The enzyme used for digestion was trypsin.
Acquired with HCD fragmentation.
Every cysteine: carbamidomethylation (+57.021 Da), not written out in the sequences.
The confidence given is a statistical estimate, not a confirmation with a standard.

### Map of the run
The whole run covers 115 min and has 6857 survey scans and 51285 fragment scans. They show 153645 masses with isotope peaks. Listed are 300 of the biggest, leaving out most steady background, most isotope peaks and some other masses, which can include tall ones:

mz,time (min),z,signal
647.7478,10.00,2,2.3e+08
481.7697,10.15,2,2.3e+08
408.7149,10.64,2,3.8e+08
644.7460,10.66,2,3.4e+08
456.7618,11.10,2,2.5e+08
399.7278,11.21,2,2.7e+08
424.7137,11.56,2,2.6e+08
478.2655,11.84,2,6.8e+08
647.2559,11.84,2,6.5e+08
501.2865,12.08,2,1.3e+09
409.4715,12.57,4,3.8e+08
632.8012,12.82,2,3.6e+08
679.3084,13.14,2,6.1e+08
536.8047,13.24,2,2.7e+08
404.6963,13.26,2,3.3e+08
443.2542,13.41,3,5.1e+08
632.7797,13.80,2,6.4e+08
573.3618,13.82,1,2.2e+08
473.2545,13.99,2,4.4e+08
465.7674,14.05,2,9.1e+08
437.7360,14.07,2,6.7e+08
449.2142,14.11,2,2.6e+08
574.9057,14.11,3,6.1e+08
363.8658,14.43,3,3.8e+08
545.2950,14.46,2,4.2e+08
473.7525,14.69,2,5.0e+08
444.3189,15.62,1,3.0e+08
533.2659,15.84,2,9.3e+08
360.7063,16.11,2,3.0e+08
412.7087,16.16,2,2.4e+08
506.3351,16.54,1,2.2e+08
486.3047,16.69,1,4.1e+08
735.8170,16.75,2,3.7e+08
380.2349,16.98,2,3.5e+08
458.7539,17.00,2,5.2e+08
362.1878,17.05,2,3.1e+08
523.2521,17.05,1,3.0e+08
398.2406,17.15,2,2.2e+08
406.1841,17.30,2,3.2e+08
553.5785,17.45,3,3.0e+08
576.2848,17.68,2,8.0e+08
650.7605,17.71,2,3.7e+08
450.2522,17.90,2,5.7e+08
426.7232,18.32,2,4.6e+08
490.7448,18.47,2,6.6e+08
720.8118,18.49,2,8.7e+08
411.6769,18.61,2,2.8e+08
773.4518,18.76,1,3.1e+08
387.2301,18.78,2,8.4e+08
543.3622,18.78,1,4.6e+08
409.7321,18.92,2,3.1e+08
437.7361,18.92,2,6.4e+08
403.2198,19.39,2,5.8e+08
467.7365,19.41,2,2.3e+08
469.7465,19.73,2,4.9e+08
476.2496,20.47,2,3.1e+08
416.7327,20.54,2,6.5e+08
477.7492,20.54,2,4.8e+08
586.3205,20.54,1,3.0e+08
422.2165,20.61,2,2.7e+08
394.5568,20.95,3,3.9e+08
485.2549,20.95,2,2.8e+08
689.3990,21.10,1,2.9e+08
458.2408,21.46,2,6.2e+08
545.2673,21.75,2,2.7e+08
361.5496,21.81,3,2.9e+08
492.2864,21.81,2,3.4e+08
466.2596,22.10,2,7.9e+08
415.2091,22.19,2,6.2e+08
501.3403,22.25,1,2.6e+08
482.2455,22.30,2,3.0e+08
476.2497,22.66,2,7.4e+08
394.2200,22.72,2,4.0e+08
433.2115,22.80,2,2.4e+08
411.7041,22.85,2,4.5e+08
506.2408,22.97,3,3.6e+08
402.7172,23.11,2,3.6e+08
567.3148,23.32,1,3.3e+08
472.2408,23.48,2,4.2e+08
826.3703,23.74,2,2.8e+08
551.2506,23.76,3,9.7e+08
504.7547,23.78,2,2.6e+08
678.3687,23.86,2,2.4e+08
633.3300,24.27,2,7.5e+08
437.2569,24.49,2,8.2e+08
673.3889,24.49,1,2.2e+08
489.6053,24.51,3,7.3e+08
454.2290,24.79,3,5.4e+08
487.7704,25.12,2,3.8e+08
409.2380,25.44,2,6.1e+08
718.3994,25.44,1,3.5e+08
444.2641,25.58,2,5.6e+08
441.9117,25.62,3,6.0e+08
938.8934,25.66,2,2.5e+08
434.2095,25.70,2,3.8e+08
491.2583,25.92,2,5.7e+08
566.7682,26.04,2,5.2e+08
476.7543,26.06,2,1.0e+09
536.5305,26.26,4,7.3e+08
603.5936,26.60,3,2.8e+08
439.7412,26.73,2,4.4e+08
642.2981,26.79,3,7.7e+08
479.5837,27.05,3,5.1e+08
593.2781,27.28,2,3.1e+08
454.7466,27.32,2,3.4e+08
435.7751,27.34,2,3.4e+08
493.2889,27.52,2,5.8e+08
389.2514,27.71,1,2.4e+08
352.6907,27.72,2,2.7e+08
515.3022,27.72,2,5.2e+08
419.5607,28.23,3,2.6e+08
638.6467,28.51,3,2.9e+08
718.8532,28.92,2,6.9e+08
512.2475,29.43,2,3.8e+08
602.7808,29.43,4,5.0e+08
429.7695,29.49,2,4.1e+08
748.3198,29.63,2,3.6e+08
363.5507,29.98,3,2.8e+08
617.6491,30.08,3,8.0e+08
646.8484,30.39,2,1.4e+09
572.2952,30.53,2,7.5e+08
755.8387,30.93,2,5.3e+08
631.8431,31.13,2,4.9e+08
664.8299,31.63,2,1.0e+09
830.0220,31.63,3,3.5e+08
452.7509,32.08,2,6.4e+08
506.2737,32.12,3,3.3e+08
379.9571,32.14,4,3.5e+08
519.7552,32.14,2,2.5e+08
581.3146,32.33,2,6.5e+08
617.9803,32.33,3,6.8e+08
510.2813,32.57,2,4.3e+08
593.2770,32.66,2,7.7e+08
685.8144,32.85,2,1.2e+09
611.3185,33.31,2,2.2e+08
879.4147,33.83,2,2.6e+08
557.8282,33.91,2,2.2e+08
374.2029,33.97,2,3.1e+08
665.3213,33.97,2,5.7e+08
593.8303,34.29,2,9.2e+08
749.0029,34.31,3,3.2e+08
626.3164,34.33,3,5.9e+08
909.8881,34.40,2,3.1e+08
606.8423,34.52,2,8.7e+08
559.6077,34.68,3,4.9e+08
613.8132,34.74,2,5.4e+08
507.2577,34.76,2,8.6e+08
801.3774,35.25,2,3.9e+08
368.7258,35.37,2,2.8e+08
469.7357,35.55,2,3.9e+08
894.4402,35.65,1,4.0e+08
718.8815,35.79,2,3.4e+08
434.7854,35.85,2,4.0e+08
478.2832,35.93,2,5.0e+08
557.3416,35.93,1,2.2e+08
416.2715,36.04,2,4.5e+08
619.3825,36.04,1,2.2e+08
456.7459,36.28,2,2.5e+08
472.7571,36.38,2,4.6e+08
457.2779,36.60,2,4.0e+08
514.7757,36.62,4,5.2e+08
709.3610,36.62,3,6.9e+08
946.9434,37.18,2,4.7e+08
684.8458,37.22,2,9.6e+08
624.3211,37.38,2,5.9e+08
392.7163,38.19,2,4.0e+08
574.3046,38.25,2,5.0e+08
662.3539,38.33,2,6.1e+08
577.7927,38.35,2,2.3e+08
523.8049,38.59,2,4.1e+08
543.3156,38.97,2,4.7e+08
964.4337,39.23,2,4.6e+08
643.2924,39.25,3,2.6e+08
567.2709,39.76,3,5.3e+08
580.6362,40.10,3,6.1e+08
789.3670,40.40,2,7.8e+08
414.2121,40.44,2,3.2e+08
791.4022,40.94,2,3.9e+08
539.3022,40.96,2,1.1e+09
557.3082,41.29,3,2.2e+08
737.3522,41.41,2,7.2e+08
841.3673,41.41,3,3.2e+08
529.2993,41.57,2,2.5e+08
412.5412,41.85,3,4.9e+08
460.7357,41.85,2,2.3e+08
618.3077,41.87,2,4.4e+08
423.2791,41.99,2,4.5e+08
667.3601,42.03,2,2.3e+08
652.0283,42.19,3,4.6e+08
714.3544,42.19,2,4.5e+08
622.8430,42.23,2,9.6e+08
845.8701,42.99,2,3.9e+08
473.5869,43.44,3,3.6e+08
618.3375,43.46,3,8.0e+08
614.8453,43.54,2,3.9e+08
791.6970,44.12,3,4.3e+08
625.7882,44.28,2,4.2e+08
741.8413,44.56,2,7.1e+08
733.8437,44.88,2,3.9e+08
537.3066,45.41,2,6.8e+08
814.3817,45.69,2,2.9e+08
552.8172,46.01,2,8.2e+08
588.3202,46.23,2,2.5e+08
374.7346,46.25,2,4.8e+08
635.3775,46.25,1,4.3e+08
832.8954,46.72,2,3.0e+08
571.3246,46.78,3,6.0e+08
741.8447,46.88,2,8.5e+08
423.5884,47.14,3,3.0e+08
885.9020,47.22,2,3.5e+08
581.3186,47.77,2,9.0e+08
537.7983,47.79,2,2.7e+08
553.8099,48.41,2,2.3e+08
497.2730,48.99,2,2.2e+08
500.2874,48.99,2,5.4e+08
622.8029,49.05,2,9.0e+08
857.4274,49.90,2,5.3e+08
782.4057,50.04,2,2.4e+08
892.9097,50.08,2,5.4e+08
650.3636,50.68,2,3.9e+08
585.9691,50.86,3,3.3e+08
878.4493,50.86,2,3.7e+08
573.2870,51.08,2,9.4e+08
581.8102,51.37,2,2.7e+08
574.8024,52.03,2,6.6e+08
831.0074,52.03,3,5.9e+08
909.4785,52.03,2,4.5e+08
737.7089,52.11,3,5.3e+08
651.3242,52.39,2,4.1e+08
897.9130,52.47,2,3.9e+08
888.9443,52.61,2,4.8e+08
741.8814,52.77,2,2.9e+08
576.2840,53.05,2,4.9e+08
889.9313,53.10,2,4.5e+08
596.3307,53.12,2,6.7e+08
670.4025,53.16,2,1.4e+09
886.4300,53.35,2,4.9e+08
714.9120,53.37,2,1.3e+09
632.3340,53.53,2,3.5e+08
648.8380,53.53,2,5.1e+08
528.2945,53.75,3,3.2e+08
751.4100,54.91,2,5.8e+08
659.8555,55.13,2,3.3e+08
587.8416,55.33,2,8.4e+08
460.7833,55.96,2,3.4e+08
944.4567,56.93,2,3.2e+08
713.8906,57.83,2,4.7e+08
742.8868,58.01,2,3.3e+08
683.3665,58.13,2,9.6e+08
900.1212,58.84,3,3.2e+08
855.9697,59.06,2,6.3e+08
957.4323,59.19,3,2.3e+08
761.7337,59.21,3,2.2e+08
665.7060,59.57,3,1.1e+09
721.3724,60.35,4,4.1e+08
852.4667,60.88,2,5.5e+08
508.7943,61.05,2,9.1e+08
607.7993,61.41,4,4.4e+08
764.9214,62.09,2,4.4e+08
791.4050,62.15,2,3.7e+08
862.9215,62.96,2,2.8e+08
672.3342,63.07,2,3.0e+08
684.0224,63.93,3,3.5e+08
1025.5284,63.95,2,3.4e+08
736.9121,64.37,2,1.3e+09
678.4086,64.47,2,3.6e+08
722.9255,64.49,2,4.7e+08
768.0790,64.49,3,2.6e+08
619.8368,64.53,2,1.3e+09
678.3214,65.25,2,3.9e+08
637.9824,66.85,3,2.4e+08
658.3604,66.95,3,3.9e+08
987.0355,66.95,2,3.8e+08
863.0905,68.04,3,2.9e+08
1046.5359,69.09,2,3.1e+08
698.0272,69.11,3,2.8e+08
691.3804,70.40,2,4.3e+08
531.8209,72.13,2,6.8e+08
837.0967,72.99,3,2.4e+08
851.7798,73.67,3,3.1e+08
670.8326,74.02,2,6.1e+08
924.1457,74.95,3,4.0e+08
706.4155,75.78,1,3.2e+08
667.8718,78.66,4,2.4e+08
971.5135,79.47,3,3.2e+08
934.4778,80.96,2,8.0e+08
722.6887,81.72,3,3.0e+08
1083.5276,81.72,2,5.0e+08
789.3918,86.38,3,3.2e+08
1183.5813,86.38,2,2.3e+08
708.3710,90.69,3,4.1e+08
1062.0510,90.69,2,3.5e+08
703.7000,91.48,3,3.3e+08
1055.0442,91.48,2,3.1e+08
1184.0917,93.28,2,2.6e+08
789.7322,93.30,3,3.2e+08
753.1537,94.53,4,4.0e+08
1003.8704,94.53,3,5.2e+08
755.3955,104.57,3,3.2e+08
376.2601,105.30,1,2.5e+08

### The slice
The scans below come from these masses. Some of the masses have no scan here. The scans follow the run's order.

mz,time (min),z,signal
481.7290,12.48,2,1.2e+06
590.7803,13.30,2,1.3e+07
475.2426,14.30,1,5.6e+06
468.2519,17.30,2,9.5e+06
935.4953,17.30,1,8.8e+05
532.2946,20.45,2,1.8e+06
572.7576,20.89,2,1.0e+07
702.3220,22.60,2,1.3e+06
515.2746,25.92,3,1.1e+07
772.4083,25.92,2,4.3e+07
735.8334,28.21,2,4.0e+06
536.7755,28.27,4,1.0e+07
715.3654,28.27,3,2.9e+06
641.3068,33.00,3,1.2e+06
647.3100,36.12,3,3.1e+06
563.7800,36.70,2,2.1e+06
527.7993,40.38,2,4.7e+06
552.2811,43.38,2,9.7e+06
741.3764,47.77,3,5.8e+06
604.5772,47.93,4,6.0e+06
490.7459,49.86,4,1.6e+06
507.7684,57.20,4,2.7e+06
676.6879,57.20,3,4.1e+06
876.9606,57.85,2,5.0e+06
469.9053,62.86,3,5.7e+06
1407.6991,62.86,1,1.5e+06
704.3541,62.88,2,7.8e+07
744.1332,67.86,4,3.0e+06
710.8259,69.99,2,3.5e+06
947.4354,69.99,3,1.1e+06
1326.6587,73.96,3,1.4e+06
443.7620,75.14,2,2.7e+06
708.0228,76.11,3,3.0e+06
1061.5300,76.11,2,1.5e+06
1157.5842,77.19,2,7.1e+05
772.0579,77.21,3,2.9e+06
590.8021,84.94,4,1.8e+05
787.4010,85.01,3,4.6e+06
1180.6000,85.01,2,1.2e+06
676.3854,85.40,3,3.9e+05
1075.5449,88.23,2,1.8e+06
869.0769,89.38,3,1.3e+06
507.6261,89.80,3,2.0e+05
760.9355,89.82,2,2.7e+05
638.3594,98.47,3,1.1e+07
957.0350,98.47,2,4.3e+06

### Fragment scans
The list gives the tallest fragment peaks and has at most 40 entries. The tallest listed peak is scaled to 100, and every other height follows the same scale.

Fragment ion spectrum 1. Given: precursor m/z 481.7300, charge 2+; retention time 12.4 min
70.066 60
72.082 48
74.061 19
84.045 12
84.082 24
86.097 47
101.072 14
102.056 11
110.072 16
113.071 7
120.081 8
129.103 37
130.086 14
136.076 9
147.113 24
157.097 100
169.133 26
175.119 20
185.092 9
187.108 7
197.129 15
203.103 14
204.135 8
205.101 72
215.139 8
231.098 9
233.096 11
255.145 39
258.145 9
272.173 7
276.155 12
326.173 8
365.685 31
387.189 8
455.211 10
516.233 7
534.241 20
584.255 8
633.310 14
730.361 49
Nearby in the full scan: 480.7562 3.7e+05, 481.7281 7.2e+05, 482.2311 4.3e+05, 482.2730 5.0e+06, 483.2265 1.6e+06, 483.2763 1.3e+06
Proposed sequence: TMPVEEEK
Estimated confidence: 99%
Runners-up: -
Explained peaks:
  70.066 immonium P
  72.082 immonium V
  74.061 a_1
  84.045 immonium E-H2O
  84.082 immonium K-NH3
  102.056 immonium E
  129.103 y_1-H2O
  130.086 y_1-NH3
  147.113 y_1
  169.133 internal-PV-CO
  197.129 internal-PV
  205.101 a_2
  233.096 b_2
  258.145 y_2-H2O
  276.155 y_2
  326.173 internal-PVE
  365.685 y_6++
  387.189 y_3-H2O
  455.211 internal-PVEE
  516.233 y_4-H2O
  534.241 y_4
  584.255 internal-PVEEE
  633.310 y_5
  730.361 y_6

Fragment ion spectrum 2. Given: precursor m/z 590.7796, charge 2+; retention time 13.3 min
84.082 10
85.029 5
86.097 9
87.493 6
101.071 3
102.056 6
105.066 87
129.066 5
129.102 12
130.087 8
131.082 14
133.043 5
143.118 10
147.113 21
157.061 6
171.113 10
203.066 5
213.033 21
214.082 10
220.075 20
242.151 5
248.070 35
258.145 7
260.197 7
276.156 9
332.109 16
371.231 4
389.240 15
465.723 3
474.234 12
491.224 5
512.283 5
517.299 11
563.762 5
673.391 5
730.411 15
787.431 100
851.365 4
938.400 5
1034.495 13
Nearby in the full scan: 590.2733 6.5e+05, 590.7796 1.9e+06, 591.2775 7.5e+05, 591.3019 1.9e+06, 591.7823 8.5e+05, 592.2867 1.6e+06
Proposed sequence: GLASGSGDQTMR as its M+1 isotope
Estimated confidence: 65%
Runners-up: NSSDSDGKLEK as its M+1 isotope (confidence 15%)
The evidence is split between these peptides.
Explained peaks for the first candidate:
  86.097 immonium L/I
  101.071 immonium Q
  143.118 a_2
  171.113 b_2
  242.151 b_3
  851.365 y_8
  938.400 y_9

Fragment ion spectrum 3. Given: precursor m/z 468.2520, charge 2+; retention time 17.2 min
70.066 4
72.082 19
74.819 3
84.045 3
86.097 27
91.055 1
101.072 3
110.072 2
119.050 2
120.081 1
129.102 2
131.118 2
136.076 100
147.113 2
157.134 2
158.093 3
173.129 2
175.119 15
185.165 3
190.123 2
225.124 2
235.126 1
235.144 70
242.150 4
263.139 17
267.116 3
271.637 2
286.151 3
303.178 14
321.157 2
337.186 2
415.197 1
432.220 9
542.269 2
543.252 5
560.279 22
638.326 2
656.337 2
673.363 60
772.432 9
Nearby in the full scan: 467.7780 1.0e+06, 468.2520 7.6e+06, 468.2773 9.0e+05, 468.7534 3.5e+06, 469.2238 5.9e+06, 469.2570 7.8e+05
Proposed sequence: YVLQEQR
Estimated confidence: 99%
Runners-up: -
Explained peaks:
  72.082 immonium V
  84.045 immonium E-H2O
  86.097 immonium L/I
  101.072 immonium Q
  136.076 immonium Y
  158.093 y_1-NH3
  175.119 y_1
  235.144 a_2
  242.150 internal-LQ
  263.139 b_2
  271.637 y_4-H2O++
  286.151 y_2-NH3
  303.178 y_2
  337.186 y_5++
  415.197 y_3-NH3
  432.220 y_3
  542.269 y_4-H2O
  543.252 y_4-NH3
  560.279 y_4
  656.337 y_5-NH3
  673.363 y_5
  772.432 y_6

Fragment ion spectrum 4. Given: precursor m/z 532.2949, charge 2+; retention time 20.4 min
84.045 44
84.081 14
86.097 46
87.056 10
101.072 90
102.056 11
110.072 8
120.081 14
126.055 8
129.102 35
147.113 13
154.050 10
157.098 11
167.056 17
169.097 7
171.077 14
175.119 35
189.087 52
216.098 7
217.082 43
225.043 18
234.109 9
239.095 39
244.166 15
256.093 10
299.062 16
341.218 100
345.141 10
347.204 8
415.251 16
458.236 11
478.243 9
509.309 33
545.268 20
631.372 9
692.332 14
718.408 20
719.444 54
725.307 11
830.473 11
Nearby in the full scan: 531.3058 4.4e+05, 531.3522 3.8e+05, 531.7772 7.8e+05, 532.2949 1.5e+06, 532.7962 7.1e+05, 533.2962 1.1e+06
Proposed sequence: SEQPLPAPPK
Estimated confidence: 99%
Runners-up: -
Explained peaks:
  84.045 immonium E-H2O
  84.081 immonium K-NH3
  86.097 immonium L/I
  101.072 immonium Q
  102.056 immonium E
  129.102 y_1-H2O
  147.113 y_1
  169.097 internal-PA
  189.087 a_2
  217.082 b_2
  244.166 y_2
  341.218 y_3
  345.141 b_3
  509.309 y_5
  719.444 y_7
  830.473 y_8-NH3

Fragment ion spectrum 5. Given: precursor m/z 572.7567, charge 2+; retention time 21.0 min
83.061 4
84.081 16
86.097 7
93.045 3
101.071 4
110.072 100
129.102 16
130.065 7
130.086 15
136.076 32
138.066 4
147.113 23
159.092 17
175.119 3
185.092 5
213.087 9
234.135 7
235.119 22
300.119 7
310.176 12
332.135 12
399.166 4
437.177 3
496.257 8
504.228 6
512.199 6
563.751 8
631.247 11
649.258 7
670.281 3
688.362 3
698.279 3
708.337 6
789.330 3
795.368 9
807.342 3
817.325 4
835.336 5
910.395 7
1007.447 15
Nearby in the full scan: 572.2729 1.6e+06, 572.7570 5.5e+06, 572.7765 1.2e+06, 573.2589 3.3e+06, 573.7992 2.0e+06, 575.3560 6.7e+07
Proposed sequence: HPDSPDWYK
Estimated confidence: 99%
Runners-up: -
Explained peaks:
  84.081 immonium K-NH3
  110.072 immonium H
  129.102 y_1-H2O
  130.086 y_1-NH3
  136.076 immonium Y
  147.113 y_1
  159.092 immonium W
  185.092 internal-SP
  213.087 internal-PD
  235.119 b_2
  300.119 internal-PDS
  310.176 y_2
  332.135 b_3-H2O
  399.166 internal-PDW
  437.177 b_4
  496.257 y_3
  504.228 y_8++
  512.199 internal-PDSPD
  563.751 prec-H2O++
  631.247 b_6-H2O
  649.258 b_6
  698.279 internal-PDSPDW
  708.337 y_5
  795.368 y_6
  807.342 a_7
  817.325 b_7-H2O
  835.336 b_7
  910.395 y_7
  1007.447 y_8

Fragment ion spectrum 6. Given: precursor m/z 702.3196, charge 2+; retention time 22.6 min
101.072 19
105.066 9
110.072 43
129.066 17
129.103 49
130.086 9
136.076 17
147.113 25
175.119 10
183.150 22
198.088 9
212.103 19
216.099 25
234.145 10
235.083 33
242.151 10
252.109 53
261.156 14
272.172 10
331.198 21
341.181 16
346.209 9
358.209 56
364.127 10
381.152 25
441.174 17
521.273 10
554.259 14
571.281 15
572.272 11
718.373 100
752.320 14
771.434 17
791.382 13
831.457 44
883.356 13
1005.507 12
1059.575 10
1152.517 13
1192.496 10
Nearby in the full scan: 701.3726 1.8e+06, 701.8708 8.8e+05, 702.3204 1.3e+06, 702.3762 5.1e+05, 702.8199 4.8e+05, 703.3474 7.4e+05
Proposed sequence: NHEIEEMYPNK
Estimated confidence: 99%
Runners-up: -
Explained peaks:
  110.072 immonium H
  129.103 y_1-H2O
  130.086 y_1-NH3
  136.076 immonium Y
  147.113 y_1
  212.103 internal-PN
  235.083 b_2-NH3
  252.109 b_2
  261.156 y_2
  341.181 y_3-NH3
  358.209 y_3
  364.127 b_3-NH3
  381.152 b_3
  521.273 y_4
  752.320 b_6
  883.356 b_7
  1152.517 y_9

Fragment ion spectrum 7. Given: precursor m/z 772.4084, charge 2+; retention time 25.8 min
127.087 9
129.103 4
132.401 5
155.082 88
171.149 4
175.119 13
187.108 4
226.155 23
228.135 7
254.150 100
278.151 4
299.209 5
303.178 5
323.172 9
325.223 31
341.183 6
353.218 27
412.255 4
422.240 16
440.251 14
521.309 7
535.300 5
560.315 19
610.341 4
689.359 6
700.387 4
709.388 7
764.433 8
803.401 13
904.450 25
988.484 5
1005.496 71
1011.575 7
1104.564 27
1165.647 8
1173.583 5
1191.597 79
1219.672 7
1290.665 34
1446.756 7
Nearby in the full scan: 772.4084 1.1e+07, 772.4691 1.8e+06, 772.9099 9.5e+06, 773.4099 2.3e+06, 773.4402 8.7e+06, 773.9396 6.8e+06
Proposed sequence: PGVVSVTTNEGTVQR
Estimated confidence: 99%
Runners-up: -
Explained peaks:
  127.087 a_2
  155.082 b_2
  175.119 y_1
  187.108 internal-VS
  226.155 a_3
  228.135 internal-VQ
  254.150 b_3
  303.178 y_2
  325.223 a_4
  353.218 b_4
  412.255 a_5
  422.240 b_5-H2O
  440.251 b_5
  521.309 b_6-H2O
  560.315 y_5
  689.359 y_6
  803.401 y_7
  904.450 y_8
  1005.496 y_9
  1104.564 y_10
  1173.583 y_11-H2O
  1191.597 y_11
  1290.665 y_12
  1446.756 y_14

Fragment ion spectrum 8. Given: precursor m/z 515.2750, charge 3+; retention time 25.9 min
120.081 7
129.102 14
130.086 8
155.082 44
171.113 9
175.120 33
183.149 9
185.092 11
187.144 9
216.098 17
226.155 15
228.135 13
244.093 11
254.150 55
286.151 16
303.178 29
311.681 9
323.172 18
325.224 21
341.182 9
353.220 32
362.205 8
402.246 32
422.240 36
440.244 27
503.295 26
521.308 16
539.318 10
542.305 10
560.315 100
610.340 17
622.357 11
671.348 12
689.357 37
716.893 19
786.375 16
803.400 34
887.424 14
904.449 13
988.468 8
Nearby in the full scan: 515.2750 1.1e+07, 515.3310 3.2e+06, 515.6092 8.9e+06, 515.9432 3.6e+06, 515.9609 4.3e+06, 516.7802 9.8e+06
The same neutral mass as scan 7, at another charge and at about the same time. Shared peaks include scan 7's b_3, b_4, y_1, y_2, y_5, y_6, y_7 and y_8.
Proposed sequence: PGVVSVTTNEGTVQR
Estimated confidence: 99%
Runners-up: -
Explained peaks:
  155.082 b_2
  175.120 y_1
  216.098 internal-TN
  226.155 a_3
  228.135 internal-VQ
  244.093 internal-NE
  254.150 b_3
  286.151 y_2-NH3
  303.178 y_2
  325.224 a_4
  353.220 b_4
  402.246 y_3
  422.240 b_5-H2O
  503.295 y_4
  521.308 b_6-H2O
  539.318 b_6
  542.305 y_5-H2O
  560.315 y_5
  622.357 b_7-H2O
  671.348 y_6-H2O
  689.357 y_6
  786.375 y_7-NH3
  803.400 y_7
  887.424 y_8-NH3
  904.449 y_8
  988.468 y_9-NH3

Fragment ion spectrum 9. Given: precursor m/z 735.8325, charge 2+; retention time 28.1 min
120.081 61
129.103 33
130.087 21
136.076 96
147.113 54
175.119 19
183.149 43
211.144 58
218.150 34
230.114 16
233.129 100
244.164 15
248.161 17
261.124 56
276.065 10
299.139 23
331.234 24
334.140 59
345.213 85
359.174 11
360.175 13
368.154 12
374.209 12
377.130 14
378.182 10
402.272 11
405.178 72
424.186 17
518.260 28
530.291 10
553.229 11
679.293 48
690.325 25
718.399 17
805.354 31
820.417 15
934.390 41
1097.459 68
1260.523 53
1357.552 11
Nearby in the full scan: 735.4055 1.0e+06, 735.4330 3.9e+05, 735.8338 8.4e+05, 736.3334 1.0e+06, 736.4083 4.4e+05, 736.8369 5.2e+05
Proposed sequence: LPYYEDCGQPTK
Estimated confidence: 99%
Runners-up: -
Explained peaks:
  129.103 y_1-H2O
  130.087 y_1-NH3
  136.076 immonium Y
  147.113 y_1
  183.149 a_2
  211.144 b_2
  233.129 internal-PY-CO
  248.161 y_2
  261.124 internal-PY
  276.065 internal-DC
  345.213 y_3
  374.209 b_3
  424.186 internal-PYY
  530.291 y_5
  553.229 internal-PYYE
  679.293 y_11++
  690.325 y_6
  805.354 y_7
  934.390 y_8
  1097.459 y_9
  1260.523 y_10

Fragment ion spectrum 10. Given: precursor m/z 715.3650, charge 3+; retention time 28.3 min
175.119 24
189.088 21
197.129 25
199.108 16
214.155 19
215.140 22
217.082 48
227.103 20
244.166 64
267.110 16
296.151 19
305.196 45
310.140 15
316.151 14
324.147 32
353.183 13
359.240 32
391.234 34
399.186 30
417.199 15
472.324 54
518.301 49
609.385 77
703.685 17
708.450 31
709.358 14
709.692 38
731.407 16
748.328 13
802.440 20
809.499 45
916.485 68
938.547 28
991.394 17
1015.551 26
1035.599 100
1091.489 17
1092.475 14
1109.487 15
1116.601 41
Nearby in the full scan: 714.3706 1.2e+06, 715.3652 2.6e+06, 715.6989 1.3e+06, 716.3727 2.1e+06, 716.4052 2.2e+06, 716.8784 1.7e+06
Proposed sequence: QIQEHEQNTPETVHLIAR as its M+1 isotope
Estimated confidence: 90%
Runners-up: -
Explained peaks:
  175.119 y_1
  199.108 internal-TP
  214.155 a_2
  227.103 internal-PE
  267.110 internal-EH
  305.196 y_5++
  353.183 b_3-NH3
  359.240 y_3
  472.324 y_4
  518.301 y_9++
  609.385 y_5
  708.450 y_6
  709.358 prec-NH3+++
  709.692 prec-NH3+++ isotope
  748.328 b_6-NH3
  809.499 y_7
  938.547 y_8
  1035.599 y_9

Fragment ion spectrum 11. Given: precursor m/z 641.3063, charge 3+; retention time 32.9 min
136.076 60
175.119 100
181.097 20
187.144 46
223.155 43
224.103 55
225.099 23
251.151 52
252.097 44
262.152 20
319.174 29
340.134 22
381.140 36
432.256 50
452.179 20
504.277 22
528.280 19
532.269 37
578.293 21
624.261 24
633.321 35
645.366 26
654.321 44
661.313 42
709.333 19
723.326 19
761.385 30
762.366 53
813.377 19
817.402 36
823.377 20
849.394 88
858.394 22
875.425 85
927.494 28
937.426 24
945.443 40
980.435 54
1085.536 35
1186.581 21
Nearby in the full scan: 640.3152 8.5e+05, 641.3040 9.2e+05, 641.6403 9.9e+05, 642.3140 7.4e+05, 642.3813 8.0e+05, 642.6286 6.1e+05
Proposed sequence: N[Ammonia-loss]GPEAANVTGPNGDNVIGSR
Estimated confidence: 60%
Runners-up: NGPEAAN[Ammonia-loss]VTGPNGDNVIGSR (confidence 10%)
The peaks do not settle the modification site.
Explained peaks for the first candidate:
  175.119 y_1
  224.103 a_3
  252.097 b_3
  262.152 y_2
  319.174 y_3
  381.140 b_4
  432.256 y_4
  452.179 b_5
  645.366 y_6
  875.425 y_18-H2O++
  1085.536 y_11
  1186.581 y_12

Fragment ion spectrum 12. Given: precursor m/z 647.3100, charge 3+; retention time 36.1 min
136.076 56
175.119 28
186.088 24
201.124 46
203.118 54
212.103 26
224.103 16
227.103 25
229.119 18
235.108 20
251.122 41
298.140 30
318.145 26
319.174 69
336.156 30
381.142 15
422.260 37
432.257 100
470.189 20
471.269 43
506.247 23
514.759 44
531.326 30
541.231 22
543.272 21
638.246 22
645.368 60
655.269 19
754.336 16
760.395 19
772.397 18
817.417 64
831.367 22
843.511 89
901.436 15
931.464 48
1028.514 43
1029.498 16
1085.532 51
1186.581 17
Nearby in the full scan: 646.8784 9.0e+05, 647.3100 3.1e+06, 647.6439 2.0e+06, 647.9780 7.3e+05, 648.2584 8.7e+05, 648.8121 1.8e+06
Proposed sequence: N[Deamidated]GPEAANVTGPNGDNVIGSR
Estimated confidence: 90%
Runners-up: -
Explained peaks:
  175.119 y_1
  186.088 internal-AN
  201.124 internal-VT
  212.103 internal-PN
  227.103 internal-PE
  298.140 internal-PEA
  319.174 y_3
  381.142 b_4-H2O
  432.257 y_4
  470.189 b_5
  506.247 y_10-NH3++
  514.759 y_10++
  531.326 y_5
  541.231 b_6
  543.272 y_11++
  638.246 b_7-NH3
  645.368 y_6
  655.269 b_7
  754.336 b_8
  760.395 y_7
  817.417 y_8
  931.464 y_9
  1028.514 y_10
  1085.532 y_11
  1186.581 y_12

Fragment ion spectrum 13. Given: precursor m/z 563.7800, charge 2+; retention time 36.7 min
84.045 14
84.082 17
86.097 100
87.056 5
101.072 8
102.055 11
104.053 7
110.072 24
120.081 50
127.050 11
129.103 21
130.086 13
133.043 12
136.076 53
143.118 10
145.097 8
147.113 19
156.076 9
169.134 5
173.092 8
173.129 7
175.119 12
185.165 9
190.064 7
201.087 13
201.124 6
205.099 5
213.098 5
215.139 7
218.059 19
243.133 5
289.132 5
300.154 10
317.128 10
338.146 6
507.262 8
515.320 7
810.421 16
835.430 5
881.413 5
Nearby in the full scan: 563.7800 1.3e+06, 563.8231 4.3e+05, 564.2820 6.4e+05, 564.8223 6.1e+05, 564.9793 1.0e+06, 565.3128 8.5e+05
Proposed sequence: CGVGFVCSIK
Estimated confidence: 45%
Runners-up: -
Explained peaks:
  84.082 immonium K-NH3
  86.097 immonium L/I
  120.081 immonium F
  129.103 y_1-H2O
  130.086 y_1-NH3
  133.043 a_1
  147.113 y_1
  173.129 internal-SI-CO
  190.064 a_2
  201.124 internal-SI
  205.099 internal-GF
  218.059 b_2
  289.132 a_3
  317.128 b_3
  507.262 y_4
  810.421 y_7

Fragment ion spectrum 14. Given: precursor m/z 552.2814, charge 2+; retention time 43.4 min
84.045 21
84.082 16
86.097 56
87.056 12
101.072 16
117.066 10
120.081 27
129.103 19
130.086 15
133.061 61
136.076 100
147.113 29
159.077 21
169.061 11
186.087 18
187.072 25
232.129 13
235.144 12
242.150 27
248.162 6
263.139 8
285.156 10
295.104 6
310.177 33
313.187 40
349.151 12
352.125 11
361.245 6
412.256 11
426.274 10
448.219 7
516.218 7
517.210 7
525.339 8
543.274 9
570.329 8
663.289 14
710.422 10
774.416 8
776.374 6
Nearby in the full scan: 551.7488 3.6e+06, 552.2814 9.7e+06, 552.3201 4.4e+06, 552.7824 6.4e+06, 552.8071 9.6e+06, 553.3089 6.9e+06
Proposed sequence: QGGSGFFIYK
Estimated confidence: 99%
Runners-up: -
Explained peaks:
  84.045 immonium Q-NH3
  84.082 immonium K-NH3
  86.097 immonium L/I
  101.072 a_1
  120.081 immonium F
  129.103 y_1-H2O
  130.086 y_1-NH3
  136.076 immonium Y
  147.113 y_1
  169.061 b_2-NH3
  186.087 b_2
  310.177 y_2
  349.151 internal-GSGF
  516.218 b_6-H2O
  517.210 b_6-NH3
  543.274 prec-H2O++
  570.329 y_4
  663.289 b_7-H2O
  774.416 y_6
  776.374 b_8-H2O
Likely interfering peptide: IQAIVGQYVN, charge 2, m/z 552.81; its peaks: y_1 133.061, y_2 232.129, b_2 242.150, b_3 313.187, b_4 426.274, b_5 525.339, b_7 710.422

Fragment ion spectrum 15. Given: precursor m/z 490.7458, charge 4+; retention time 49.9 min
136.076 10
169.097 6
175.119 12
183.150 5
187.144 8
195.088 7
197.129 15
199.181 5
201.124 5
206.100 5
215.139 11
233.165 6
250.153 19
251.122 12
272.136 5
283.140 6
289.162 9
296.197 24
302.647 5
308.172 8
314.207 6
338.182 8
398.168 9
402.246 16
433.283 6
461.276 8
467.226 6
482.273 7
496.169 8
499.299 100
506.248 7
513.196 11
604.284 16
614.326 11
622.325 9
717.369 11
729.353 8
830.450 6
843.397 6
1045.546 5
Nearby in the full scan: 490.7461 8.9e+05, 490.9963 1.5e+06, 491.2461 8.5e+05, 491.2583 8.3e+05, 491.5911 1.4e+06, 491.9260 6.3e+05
Proposed sequence: MFLGHMPTSQLLHEYR
Estimated confidence: 99%
Runners-up: -
Explained peaks:
  136.076 immonium Y
  175.119 y_1
  251.122 a_2
  302.647 y_4++
  308.172 internal-LGH
  338.182 y_2
  467.226 y_3
  604.284 y_4
  622.325 y_10++
  717.369 y_5
  830.450 y_6
  1045.546 y_8
Likely interfering peptide: ITVFPANDDPLNR, charge 3, m/z 491.26; its peaks: b_2 215.139, y_2 289.162, b_3 314.207, y_3 402.246, b_4 461.276, y_4 499.299, y_5 614.326, y_6 729.353, y_7 843.397

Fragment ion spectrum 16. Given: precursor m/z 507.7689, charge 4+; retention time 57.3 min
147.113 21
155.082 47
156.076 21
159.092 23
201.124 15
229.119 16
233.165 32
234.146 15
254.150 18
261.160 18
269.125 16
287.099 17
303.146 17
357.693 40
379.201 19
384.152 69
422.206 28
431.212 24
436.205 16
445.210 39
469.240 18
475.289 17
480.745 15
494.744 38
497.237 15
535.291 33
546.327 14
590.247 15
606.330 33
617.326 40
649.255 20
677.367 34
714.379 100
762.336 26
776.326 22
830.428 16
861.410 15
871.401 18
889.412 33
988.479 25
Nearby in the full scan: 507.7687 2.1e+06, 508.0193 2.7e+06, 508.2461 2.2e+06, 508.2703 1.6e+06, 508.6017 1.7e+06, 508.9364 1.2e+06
Proposed sequence: EWHHWLVVNIPGNDIAK
Estimated confidence: 90%
Runners-up: -
Explained peaks:
  147.113 y_1
  155.082 internal-PG
  159.092 immonium W
  201.124 y_2-NH3
  229.119 internal-DI
  269.125 internal-PGN
  287.099 internal-GND
  357.693 y_7++
  384.152 internal-PGND
  436.205 b_6-H2O++
  445.210 b_6++
  494.744 b_7++
  497.237 internal-PGNDI
  590.247 b_4
  617.326 y_6
  714.379 y_7
  776.326 b_5
  871.401 b_6-H2O
  889.412 b_6
  988.479 b_7
Likely interfering peptide: ANNTIYGLAAGVMTK, charge 3, m/z 508.60; its peaks: y_3 379.201, y_5 535.291, y_6 606.330, y_7 677.367

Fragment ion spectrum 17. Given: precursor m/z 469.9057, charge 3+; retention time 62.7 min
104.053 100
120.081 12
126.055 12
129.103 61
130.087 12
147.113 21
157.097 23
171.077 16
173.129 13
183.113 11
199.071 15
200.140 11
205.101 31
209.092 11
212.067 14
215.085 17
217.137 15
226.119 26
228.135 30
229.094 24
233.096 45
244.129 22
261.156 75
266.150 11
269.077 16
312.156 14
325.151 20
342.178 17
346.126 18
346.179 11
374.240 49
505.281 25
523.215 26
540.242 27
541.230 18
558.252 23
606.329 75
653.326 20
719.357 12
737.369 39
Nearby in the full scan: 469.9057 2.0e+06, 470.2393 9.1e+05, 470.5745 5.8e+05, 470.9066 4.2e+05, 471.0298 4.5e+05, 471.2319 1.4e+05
Proposed sequence: ESLNNLMTMLNK
Estimated confidence: 99%
Runners-up: -
Explained peaks:
  104.053 immonium M
  129.103 y_1-H2O
  130.087 y_1-NH3
  147.113 y_1
  199.071 b_2-H2O
  200.140 internal-LN-CO
  205.101 internal-MT-CO
  215.085 internal-MT-H2O
  228.135 internal-LN
  229.094 internal-NN
  233.096 internal-MT
  244.129 y_2-NH3
  261.156 y_2
  312.156 b_3-H2O
  342.178 internal-LNN
  346.179 internal-LMT
  374.240 y_3
  505.281 y_4
  540.242 b_5-H2O
  541.230 b_5-NH3
  558.252 b_5
  606.329 y_5
  653.326 b_6-H2O
  719.357 y_6-H2O
  737.369 y_6

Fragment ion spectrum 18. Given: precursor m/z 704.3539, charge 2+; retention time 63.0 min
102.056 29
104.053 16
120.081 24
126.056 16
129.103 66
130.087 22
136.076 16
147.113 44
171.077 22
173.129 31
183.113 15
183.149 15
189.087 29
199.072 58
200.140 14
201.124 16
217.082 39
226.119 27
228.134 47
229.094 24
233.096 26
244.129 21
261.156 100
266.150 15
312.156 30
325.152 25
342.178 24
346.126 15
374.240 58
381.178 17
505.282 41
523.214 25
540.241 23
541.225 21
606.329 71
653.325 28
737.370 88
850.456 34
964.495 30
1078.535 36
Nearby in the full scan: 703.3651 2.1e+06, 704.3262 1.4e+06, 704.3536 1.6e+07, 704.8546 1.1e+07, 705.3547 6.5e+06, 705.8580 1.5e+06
The same neutral mass as scan 17, in a different charge state and at about the same time. Shared peaks include that scan's y_1, y_2, y_3, y_4, y_5 and y_6.
Proposed sequence: ESLNNLMTMLNK
Estimated confidence: 99%
Runners-up: -
Explained peaks:
  102.056 a_1
  104.053 immonium M
  129.103 y_1-H2O
  130.087 y_1-NH3
  147.113 y_1
  173.129 internal-SL-CO
  183.113 internal-SL-H2O
  189.087 a_2
  199.072 b_2-H2O
  200.140 internal-LN-CO
  201.124 internal-SL
  217.082 b_2
  228.134 internal-LN
  229.094 internal-NN
  233.096 internal-MT
  244.129 y_2-NH3
  261.156 y_2
  312.156 b_3-H2O
  342.178 internal-LNN
  374.240 y_3
  505.282 y_4
  540.241 b_5-H2O
  541.225 b_5-NH3
  606.329 y_5
  653.325 b_6-H2O
  737.370 y_6
  850.456 y_7
  964.495 y_8
  1078.535 y_9

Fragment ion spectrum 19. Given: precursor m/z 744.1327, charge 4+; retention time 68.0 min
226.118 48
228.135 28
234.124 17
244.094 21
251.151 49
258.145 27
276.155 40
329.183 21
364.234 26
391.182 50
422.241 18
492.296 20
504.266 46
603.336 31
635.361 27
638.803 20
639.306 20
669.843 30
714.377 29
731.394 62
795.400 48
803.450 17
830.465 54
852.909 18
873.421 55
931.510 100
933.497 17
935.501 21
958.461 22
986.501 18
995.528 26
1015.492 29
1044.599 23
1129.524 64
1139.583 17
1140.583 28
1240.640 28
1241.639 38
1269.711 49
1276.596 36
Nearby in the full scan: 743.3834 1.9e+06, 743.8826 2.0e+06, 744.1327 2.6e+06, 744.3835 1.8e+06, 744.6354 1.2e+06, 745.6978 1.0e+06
Proposed sequence: LHIQSTDYGNFLANEPGAITVQVIDEK as its M+1 isotope
Estimated confidence: 95%
Runners-up: -
Explained peaks:
  226.118 internal-PGA
  228.135 internal-VQ
  244.094 internal-NE
  251.151 b_2
  258.145 y_2-H2O
  276.155 y_2
  329.183 internal-IQS
  364.234 b_3
  391.182 y_3
  492.296 b_4
  504.266 y_4
  603.336 y_5
  635.361 y_12++
  638.803 b_11++
  639.306 b_11++ isotope
  714.377 y_6-NH3
  731.394 y_6
  795.400 b_7
  830.465 y_7
  931.510 y_8
  958.461 b_8
  1015.492 b_9
  1044.599 y_9
  1129.524 b_10
  1269.711 y_12
  1276.596 b_11

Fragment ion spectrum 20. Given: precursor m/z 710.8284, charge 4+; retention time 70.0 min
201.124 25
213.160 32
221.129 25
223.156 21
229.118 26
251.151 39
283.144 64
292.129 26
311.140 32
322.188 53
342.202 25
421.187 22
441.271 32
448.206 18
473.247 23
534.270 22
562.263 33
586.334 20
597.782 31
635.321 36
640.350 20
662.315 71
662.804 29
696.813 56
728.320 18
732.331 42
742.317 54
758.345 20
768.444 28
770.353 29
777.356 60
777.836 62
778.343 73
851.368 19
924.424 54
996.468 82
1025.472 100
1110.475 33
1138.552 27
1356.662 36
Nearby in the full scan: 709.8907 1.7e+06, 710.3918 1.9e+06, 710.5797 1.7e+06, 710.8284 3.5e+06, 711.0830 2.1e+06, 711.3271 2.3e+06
Proposed sequence: HLSEYQHVEAECAFITFDQLMDR as its M+1 isotope
Estimated confidence: 99%
Runners-up: -
Explained peaks:
  201.124 internal-LS
  223.156 a_2
  229.118 internal-VE
  251.151 b_2
  292.129 internal-YQ
  421.187 y_3
  448.206 b_7++
  534.270 y_4
  562.263 b_9++
  597.782 b_10++
  742.317 b_12++
  758.345 b_6
  777.356 y_6
  777.836 b_13++
  778.343 b_13++ isotope
  851.368 b_14++
  924.424 y_7
  1025.472 y_8
  1138.552 y_9
  1356.662 y_11

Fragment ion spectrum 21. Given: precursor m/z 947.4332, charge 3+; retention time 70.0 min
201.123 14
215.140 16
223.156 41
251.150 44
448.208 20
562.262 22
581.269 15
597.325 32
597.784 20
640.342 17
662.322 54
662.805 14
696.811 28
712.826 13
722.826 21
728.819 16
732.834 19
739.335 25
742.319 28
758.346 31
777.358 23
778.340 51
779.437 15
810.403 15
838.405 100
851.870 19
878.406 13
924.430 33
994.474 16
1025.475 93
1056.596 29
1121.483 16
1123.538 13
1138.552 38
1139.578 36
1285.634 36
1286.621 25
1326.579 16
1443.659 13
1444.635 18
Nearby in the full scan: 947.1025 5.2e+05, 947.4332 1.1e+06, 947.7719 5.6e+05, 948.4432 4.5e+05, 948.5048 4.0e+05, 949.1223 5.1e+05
Proposed sequence: HLSEYQHVEAECAFITFDQLMDR as its M+1 isotope
Estimated confidence: 99%
Runners-up: -
Explained peaks:
  201.123 internal-LS
  215.140 internal-IT
  223.156 a_2
  251.150 b_2
  448.208 b_7++
  562.262 b_9++
  597.784 b_10++
  662.322 y_5
  742.319 b_12++
  758.346 b_6
  777.358 y_6
  924.430 y_7
  994.474 b_8
  1025.475 y_8
  1123.538 b_9
  1138.552 y_9
  1285.634 y_10

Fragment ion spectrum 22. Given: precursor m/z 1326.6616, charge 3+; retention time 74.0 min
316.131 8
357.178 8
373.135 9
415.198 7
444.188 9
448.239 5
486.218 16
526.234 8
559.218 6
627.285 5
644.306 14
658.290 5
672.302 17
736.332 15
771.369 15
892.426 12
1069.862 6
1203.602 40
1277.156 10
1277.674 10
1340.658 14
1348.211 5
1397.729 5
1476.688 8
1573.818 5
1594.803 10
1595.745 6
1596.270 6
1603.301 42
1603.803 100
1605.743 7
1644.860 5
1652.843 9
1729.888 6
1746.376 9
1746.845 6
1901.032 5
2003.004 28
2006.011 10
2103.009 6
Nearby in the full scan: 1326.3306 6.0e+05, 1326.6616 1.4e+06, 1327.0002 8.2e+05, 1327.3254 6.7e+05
Proposed sequence: LDQEWVPNSDVCSLYLRPTLIGTDPTLGVGCATEAK as its M+2 isotope
Estimated confidence: 90%
Runners-up: -
Explained peaks:
  357.178 b_3
  373.135 internal-DQE
  415.198 internal-EWV
  444.188 internal-QEW
  448.239 y_4
  486.218 b_4
  559.218 internal-DQEW
  644.306 a_5
  672.302 b_5
  736.332 y_7
  771.369 b_6
  892.426 y_9
  1203.602 y_12
  1476.688 y_15
  1594.803 y_30-NH3++
  1603.301 y_30++
  1603.803 y_30++ isotope
  1652.843 y_31++

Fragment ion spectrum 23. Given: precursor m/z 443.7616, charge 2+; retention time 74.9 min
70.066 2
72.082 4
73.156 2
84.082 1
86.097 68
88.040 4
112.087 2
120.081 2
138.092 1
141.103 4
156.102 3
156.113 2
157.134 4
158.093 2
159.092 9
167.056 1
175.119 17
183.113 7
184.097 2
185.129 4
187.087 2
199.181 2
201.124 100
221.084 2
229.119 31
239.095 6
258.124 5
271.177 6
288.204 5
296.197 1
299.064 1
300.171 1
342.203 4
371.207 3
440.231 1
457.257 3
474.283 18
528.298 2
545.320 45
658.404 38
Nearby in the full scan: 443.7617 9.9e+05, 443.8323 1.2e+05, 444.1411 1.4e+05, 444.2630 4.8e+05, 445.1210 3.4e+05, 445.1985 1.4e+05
Proposed sequence: DLLAWLR
Estimated confidence: 99%
Runners-up: -
Explained peaks:
  86.097 immonium L/I
  88.040 a_1
  112.087 immonium R-NH3
  157.134 internal-LA-CO
  158.093 y_1-NH3
  159.092 immonium W
  175.119 y_1
  185.129 internal-LA
  201.124 a_2
  229.119 b_2
  258.124 internal-AW
  271.177 y_2-NH3
  288.204 y_2
  300.171 internal-WL
  342.203 b_3
  371.207 internal-LAW
  457.257 y_3-NH3
  474.283 y_3
  528.298 y_4-NH3
  545.320 y_4
  658.404 y_5

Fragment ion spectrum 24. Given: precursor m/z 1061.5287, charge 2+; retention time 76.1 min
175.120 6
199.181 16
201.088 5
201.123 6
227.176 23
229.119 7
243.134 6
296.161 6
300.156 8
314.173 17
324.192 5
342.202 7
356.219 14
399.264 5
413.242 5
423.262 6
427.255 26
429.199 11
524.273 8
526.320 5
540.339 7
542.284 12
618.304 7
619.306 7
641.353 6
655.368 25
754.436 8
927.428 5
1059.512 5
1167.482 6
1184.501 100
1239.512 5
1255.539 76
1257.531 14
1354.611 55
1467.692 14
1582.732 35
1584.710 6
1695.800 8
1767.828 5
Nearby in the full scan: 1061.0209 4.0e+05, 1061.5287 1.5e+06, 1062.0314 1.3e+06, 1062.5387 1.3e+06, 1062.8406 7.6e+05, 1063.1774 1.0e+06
Proposed sequence: LLEAIDIVAPCACYMLNR
Estimated confidence: 99%
Runners-up: -
Explained peaks:
  175.120 y_1
  199.181 a_2
  201.088 internal-EA
  201.123 internal-ID-CO
  227.176 b_2
  229.119 internal-ID
  243.134 internal-LE
  296.161 internal-LEA-H2O
  300.156 internal-AID
  314.173 internal-LEA
  342.202 internal-IDI
  356.219 b_3
  399.264 a_4
  413.242 internal-AIDI
  427.255 b_4
  429.199 internal-EAID
  540.339 b_5
  655.368 b_6
  927.428 y_7
  1167.482 y_9-NH3
  1184.501 y_9
  1255.539 y_10
  1354.611 y_11
  1467.692 y_12
  1582.732 y_13
  1695.800 y_14

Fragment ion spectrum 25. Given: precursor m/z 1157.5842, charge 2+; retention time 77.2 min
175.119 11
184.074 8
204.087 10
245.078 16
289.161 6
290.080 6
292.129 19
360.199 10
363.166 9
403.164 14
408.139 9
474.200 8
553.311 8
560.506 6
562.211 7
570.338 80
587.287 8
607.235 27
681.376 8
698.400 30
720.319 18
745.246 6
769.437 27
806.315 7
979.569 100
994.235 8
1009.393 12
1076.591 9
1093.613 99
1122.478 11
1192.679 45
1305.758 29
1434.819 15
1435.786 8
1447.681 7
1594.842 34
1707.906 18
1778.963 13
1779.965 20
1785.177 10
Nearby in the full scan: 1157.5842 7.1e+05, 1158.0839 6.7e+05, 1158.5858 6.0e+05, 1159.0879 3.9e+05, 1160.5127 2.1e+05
Proposed sequence: DEYQALCELVNPIAQPLANR
Estimated confidence: 99%
Runners-up: -
Explained peaks:
  175.119 y_1
  245.078 b_2
  289.161 y_2
  290.080 internal-CE
  292.129 internal-YQ
  360.199 y_3
  363.166 internal-YQA
  403.164 internal-LCE
  408.139 b_3
  474.200 internal-ALCE
  553.311 y_5-NH3
  570.338 y_5
  607.235 b_5
  681.376 y_6-NH3
  698.400 y_6
  720.319 b_6
  769.437 y_7
  979.569 y_9
  1009.393 b_8
  1076.591 y_10-NH3
  1093.613 y_10
  1122.478 b_9
  1192.679 y_11
  1305.758 y_12
  1434.819 y_13
  1594.842 y_14
  1707.906 y_15
  1778.963 y_16
  1779.965 y_16 isotope

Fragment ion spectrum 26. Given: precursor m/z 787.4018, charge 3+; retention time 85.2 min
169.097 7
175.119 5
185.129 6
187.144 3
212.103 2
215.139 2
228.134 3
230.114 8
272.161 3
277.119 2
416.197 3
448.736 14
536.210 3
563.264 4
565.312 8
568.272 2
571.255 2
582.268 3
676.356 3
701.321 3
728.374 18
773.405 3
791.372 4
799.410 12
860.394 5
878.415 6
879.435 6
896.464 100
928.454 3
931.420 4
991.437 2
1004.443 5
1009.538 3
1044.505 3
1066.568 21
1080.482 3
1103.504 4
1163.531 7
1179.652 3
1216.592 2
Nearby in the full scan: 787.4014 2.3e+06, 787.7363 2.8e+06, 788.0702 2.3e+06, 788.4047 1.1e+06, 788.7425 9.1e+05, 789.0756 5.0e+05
Proposed sequence: LAACFLDSMATLGIPAYGYGLR
Estimated confidence: 99%
Runners-up: -
Explained peaks:
  169.097 internal-PA
  175.119 y_1
  185.129 b_2
  187.144 internal-TL-CO
  215.139 internal-TL
  272.161 internal-TLG
  416.197 b_4
  448.736 y_8++
  563.264 b_5
  565.312 y_5
  676.356 b_6
  728.374 y_6
  791.372 b_7
  799.410 y_7
  860.394 b_8-H2O
  878.415 b_8
  879.435 y_8-NH3
  896.464 y_8
  991.437 b_9-H2O
  1009.538 y_9
  1044.505 y_19-NH3++
  1066.568 y_10
  1080.482 b_10
  1163.531 b_11-H2O
  1179.652 y_11

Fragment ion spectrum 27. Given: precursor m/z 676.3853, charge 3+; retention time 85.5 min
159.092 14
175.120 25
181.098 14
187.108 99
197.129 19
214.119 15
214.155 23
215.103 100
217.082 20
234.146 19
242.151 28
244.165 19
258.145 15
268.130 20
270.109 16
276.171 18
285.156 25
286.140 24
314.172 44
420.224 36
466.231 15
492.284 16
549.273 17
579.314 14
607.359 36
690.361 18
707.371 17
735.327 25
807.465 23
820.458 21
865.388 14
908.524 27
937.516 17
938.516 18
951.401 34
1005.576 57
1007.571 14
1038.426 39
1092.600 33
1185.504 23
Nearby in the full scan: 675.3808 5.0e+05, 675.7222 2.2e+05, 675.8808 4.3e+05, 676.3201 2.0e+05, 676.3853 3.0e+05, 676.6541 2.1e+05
Proposed sequence: QLPDGPVLLSPTSIITAFR as its M+2 isotope
Estimated confidence: 99%
Runners-up: -
Explained peaks:
  175.120 y_1
  214.155 a_2
  242.151 b_2
  268.130 internal-SPT-H2O
  270.109 internal-PDG
  286.140 internal-SPT
  466.231 internal-PDGPV
  579.314 internal-PDGPVL
  607.359 y_5
  707.371 b_7
  820.458 b_8
  908.524 y_8
  1005.576 y_9
  1092.600 y_10

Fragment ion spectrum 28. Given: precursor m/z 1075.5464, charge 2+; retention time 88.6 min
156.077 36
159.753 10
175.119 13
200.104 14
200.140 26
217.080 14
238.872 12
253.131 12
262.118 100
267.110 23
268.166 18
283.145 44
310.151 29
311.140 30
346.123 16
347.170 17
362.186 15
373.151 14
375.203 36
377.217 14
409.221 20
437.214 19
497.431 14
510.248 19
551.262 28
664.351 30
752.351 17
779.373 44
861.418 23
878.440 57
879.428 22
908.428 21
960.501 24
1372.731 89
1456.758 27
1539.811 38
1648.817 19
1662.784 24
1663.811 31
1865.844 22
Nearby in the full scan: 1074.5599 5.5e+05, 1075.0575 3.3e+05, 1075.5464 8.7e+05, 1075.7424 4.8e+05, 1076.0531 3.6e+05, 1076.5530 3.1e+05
Proposed sequence: no reliable match

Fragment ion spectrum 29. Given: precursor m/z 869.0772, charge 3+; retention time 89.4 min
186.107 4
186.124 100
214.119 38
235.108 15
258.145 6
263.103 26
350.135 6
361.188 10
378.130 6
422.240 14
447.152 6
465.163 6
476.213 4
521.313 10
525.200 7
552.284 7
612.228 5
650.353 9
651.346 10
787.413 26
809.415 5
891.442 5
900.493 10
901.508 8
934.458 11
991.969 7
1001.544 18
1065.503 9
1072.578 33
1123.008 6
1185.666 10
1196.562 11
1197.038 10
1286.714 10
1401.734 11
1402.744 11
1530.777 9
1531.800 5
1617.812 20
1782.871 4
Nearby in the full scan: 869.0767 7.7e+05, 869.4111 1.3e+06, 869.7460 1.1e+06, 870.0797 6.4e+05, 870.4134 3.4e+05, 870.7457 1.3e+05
Proposed sequence: NVFDFDSYSEDTIATIHEVFQK
Estimated confidence: 99%
Runners-up: -
Explained peaks:
  186.124 a_2
  214.119 b_2
  235.108 internal-FD-CO
  258.145 y_2-NH3
  263.103 internal-FD
  350.135 internal-FDS
  361.188 b_3
  378.130 internal-DFD
  422.240 y_3
  465.163 internal-DFDS
  476.213 b_4
  521.313 y_4
  525.200 internal-FDFD
  650.353 y_5
  787.413 y_6
  809.415 y_14++
  900.493 y_7
  934.458 y_16++
  991.969 y_17++
  1001.544 y_8
  1065.503 y_18++
  1072.578 y_9
  1123.008 y_19++
  1185.666 y_10
  1196.562 y_20++
  1286.714 y_11
  1401.734 y_12
  1402.744 y_12 isotope
  1530.777 y_13
  1617.812 y_14

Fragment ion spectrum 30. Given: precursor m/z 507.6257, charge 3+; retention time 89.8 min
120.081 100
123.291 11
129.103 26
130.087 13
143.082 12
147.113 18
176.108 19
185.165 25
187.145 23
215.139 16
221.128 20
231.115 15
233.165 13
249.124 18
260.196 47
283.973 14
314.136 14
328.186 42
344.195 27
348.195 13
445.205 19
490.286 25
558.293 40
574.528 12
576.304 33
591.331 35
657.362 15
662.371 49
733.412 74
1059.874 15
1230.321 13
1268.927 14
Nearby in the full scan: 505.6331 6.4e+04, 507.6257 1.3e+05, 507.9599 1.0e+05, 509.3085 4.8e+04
Proposed sequence: FTLVDVIAATTELK
Estimated confidence: 99%
Runners-up: -
Explained peaks:
  120.081 immonium F
  129.103 y_1-H2O
  130.087 y_1-NH3
  143.082 internal-AA
  147.113 y_1
  187.145 internal-TL-CO
  215.139 internal-TL
  221.128 a_2
  231.115 b_2-H2O
  249.124 b_2
  260.196 y_2
  328.186 internal-LVD
  344.195 b_3-H2O
  490.286 y_4
  558.293 b_5-H2O
  576.304 b_5
  591.331 y_5
  657.362 b_6-H2O
  662.371 y_6
  733.412 y_7

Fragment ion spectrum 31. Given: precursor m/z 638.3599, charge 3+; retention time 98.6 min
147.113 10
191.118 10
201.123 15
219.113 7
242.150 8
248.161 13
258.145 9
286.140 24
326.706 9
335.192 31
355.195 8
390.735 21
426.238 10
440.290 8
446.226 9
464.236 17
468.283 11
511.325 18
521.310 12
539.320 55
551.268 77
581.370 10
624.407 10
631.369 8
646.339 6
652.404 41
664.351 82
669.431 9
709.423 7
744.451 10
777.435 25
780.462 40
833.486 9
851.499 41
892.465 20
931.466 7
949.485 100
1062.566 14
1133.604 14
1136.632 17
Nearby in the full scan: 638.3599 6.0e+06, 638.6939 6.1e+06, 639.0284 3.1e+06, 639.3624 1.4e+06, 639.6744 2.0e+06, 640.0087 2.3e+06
Proposed sequence: APSLGLIQALGDILSESTK
Estimated confidence: 98%
Runners-up: -
Explained peaks:
  147.113 y_1
  201.123 internal-SL
  242.150 internal-IQ
  248.161 y_2
  258.145 internal-SLG
  286.140 internal-LGD
  335.192 y_3
  355.195 internal-PSLG
  426.238 b_5
  446.226 y_4-H2O
  464.236 y_4
  468.283 internal-PSLGL
  511.325 a_6
  521.310 b_6-H2O
  539.320 b_6
  551.268 y_5
  581.370 internal-PSLGLI
  624.407 a_7
  646.339 y_6-H2O
  652.404 b_7
  664.351 y_6
  777.435 y_7
  780.462 b_8
  833.486 b_9-H2O
  851.499 b_9
  892.465 y_8
  931.466 y_9-H2O
  949.485 y_9
  1062.566 y_10
  1133.604 y_11
  1136.632 b_12

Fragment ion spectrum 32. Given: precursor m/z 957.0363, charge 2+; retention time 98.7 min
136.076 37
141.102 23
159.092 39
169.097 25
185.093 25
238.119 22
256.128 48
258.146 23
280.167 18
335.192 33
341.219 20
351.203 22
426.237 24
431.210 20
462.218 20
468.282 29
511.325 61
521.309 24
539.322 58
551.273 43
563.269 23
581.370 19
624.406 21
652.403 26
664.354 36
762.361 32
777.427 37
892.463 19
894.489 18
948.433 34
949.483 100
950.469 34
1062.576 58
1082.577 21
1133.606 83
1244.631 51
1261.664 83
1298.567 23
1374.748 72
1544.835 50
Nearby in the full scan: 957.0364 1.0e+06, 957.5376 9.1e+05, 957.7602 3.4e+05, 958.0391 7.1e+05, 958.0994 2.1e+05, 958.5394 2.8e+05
The same neutral mass as scan 31, in a different charge state and at about the same time. Shared peaks include scan 31's y_3, y_5, y_6, y_7, y_8, y_9, y_10 and y_11.
Proposed sequence: APSLGLIQALGDILSESTK
Estimated confidence: 99%
Runners-up: -
Explained peaks:
  141.102 a_2
  169.097 b_2
  185.093 internal-PS
  238.119 b_3-H2O
  256.128 b_3
  258.146 internal-SLG
  335.192 y_3
  351.203 b_4-H2O
  426.237 b_5
  468.282 internal-PSLGL
  511.325 a_6
  521.309 b_6-H2O
  539.322 b_6
  551.273 y_5
  581.370 internal-PSLGLI
  624.406 a_7
  652.403 b_7
  664.354 y_6
  777.427 y_7
  892.463 y_8
  949.483 y_9
  1062.576 y_10
  1133.606 y_11
  1244.631 y_12-NH3
  1261.664 y_12
  1374.748 y_13
  1544.835 y_15
Likely interfering peptide: TSELVYNQESEWAEQQWAQTGEEK, charge 3, m/z 957.43; its peaks: b_4 431.210, y_4 462.218, y_5 563.269, y_7 762.361

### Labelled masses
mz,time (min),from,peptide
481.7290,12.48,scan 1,TMPVEEEK
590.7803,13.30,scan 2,GLASGSGDQTMR as its M+1 isotope (uncertain)
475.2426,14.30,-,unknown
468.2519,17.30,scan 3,YVLQEQR
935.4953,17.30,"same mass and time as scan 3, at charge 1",YVLQEQR
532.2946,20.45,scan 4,SEQPLPAPPK
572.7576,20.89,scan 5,HPDSPDWYK
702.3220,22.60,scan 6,NHEIEEMYPNK
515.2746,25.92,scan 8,PGVVSVTTNEGTVQR
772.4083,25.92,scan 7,PGVVSVTTNEGTVQR
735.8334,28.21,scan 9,LPYYEDCGQPTK
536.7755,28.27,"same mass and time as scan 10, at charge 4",QIQEHEQNTPETVHLIAR as its M+1 isotope
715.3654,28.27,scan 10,QIQEHEQNTPETVHLIAR as its M+1 isotope
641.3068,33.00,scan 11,N[Ammonia-loss]GPEAANVTGPNGDNVIGSR (uncertain)
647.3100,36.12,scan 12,N[Deamidated]GPEAANVTGPNGDNVIGSR
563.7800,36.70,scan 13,CGVGFVCSIK (only a guess)
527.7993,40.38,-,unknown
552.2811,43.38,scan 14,QGGSGFFIYK
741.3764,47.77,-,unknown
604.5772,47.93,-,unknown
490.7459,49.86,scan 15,MFLGHMPTSQLLHEYR
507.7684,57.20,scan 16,EWHHWLVVNIPGNDIAK
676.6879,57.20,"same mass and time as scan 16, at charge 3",EWHHWLVVNIPGNDIAK
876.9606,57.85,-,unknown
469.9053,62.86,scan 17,ESLNNLMTMLNK
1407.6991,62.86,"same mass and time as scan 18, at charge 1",ESLNNLMTMLNK
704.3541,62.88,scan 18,ESLNNLMTMLNK
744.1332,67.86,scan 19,LHIQSTDYGNFLANEPGAITVQVIDEK as its M+1 isotope
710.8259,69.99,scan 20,HLSEYQHVEAECAFITFDQLMDR as its M+1 isotope
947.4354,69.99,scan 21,HLSEYQHVEAECAFITFDQLMDR as its M+1 isotope
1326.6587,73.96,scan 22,LDQEWVPNSDVCSLYLRPTLIGTDPTLGVGCATEAK as its M+2 isotope
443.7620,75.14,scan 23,DLLAWLR
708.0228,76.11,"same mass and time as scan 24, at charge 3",LLEAIDIVAPCACYMLNR
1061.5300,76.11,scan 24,LLEAIDIVAPCACYMLNR
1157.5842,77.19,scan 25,DEYQALCELVNPIAQPLANR
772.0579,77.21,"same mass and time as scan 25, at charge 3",DEYQALCELVNPIAQPLANR
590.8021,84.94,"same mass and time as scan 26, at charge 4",LAACFLDSMATLGIPAYGYGLR
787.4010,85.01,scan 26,LAACFLDSMATLGIPAYGYGLR
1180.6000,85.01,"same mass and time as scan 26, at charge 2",LAACFLDSMATLGIPAYGYGLR
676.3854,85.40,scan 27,QLPDGPVLLSPTSIITAFR as its M+2 isotope
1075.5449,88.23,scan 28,unknown
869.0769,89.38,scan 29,NVFDFDSYSEDTIATIHEVFQK
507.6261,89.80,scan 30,FTLVDVIAATTELK
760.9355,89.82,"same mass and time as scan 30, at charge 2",FTLVDVIAATTELK
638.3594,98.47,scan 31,APSLGLIQALGDILSESTK
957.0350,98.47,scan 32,APSLGLIQALGDILSESTK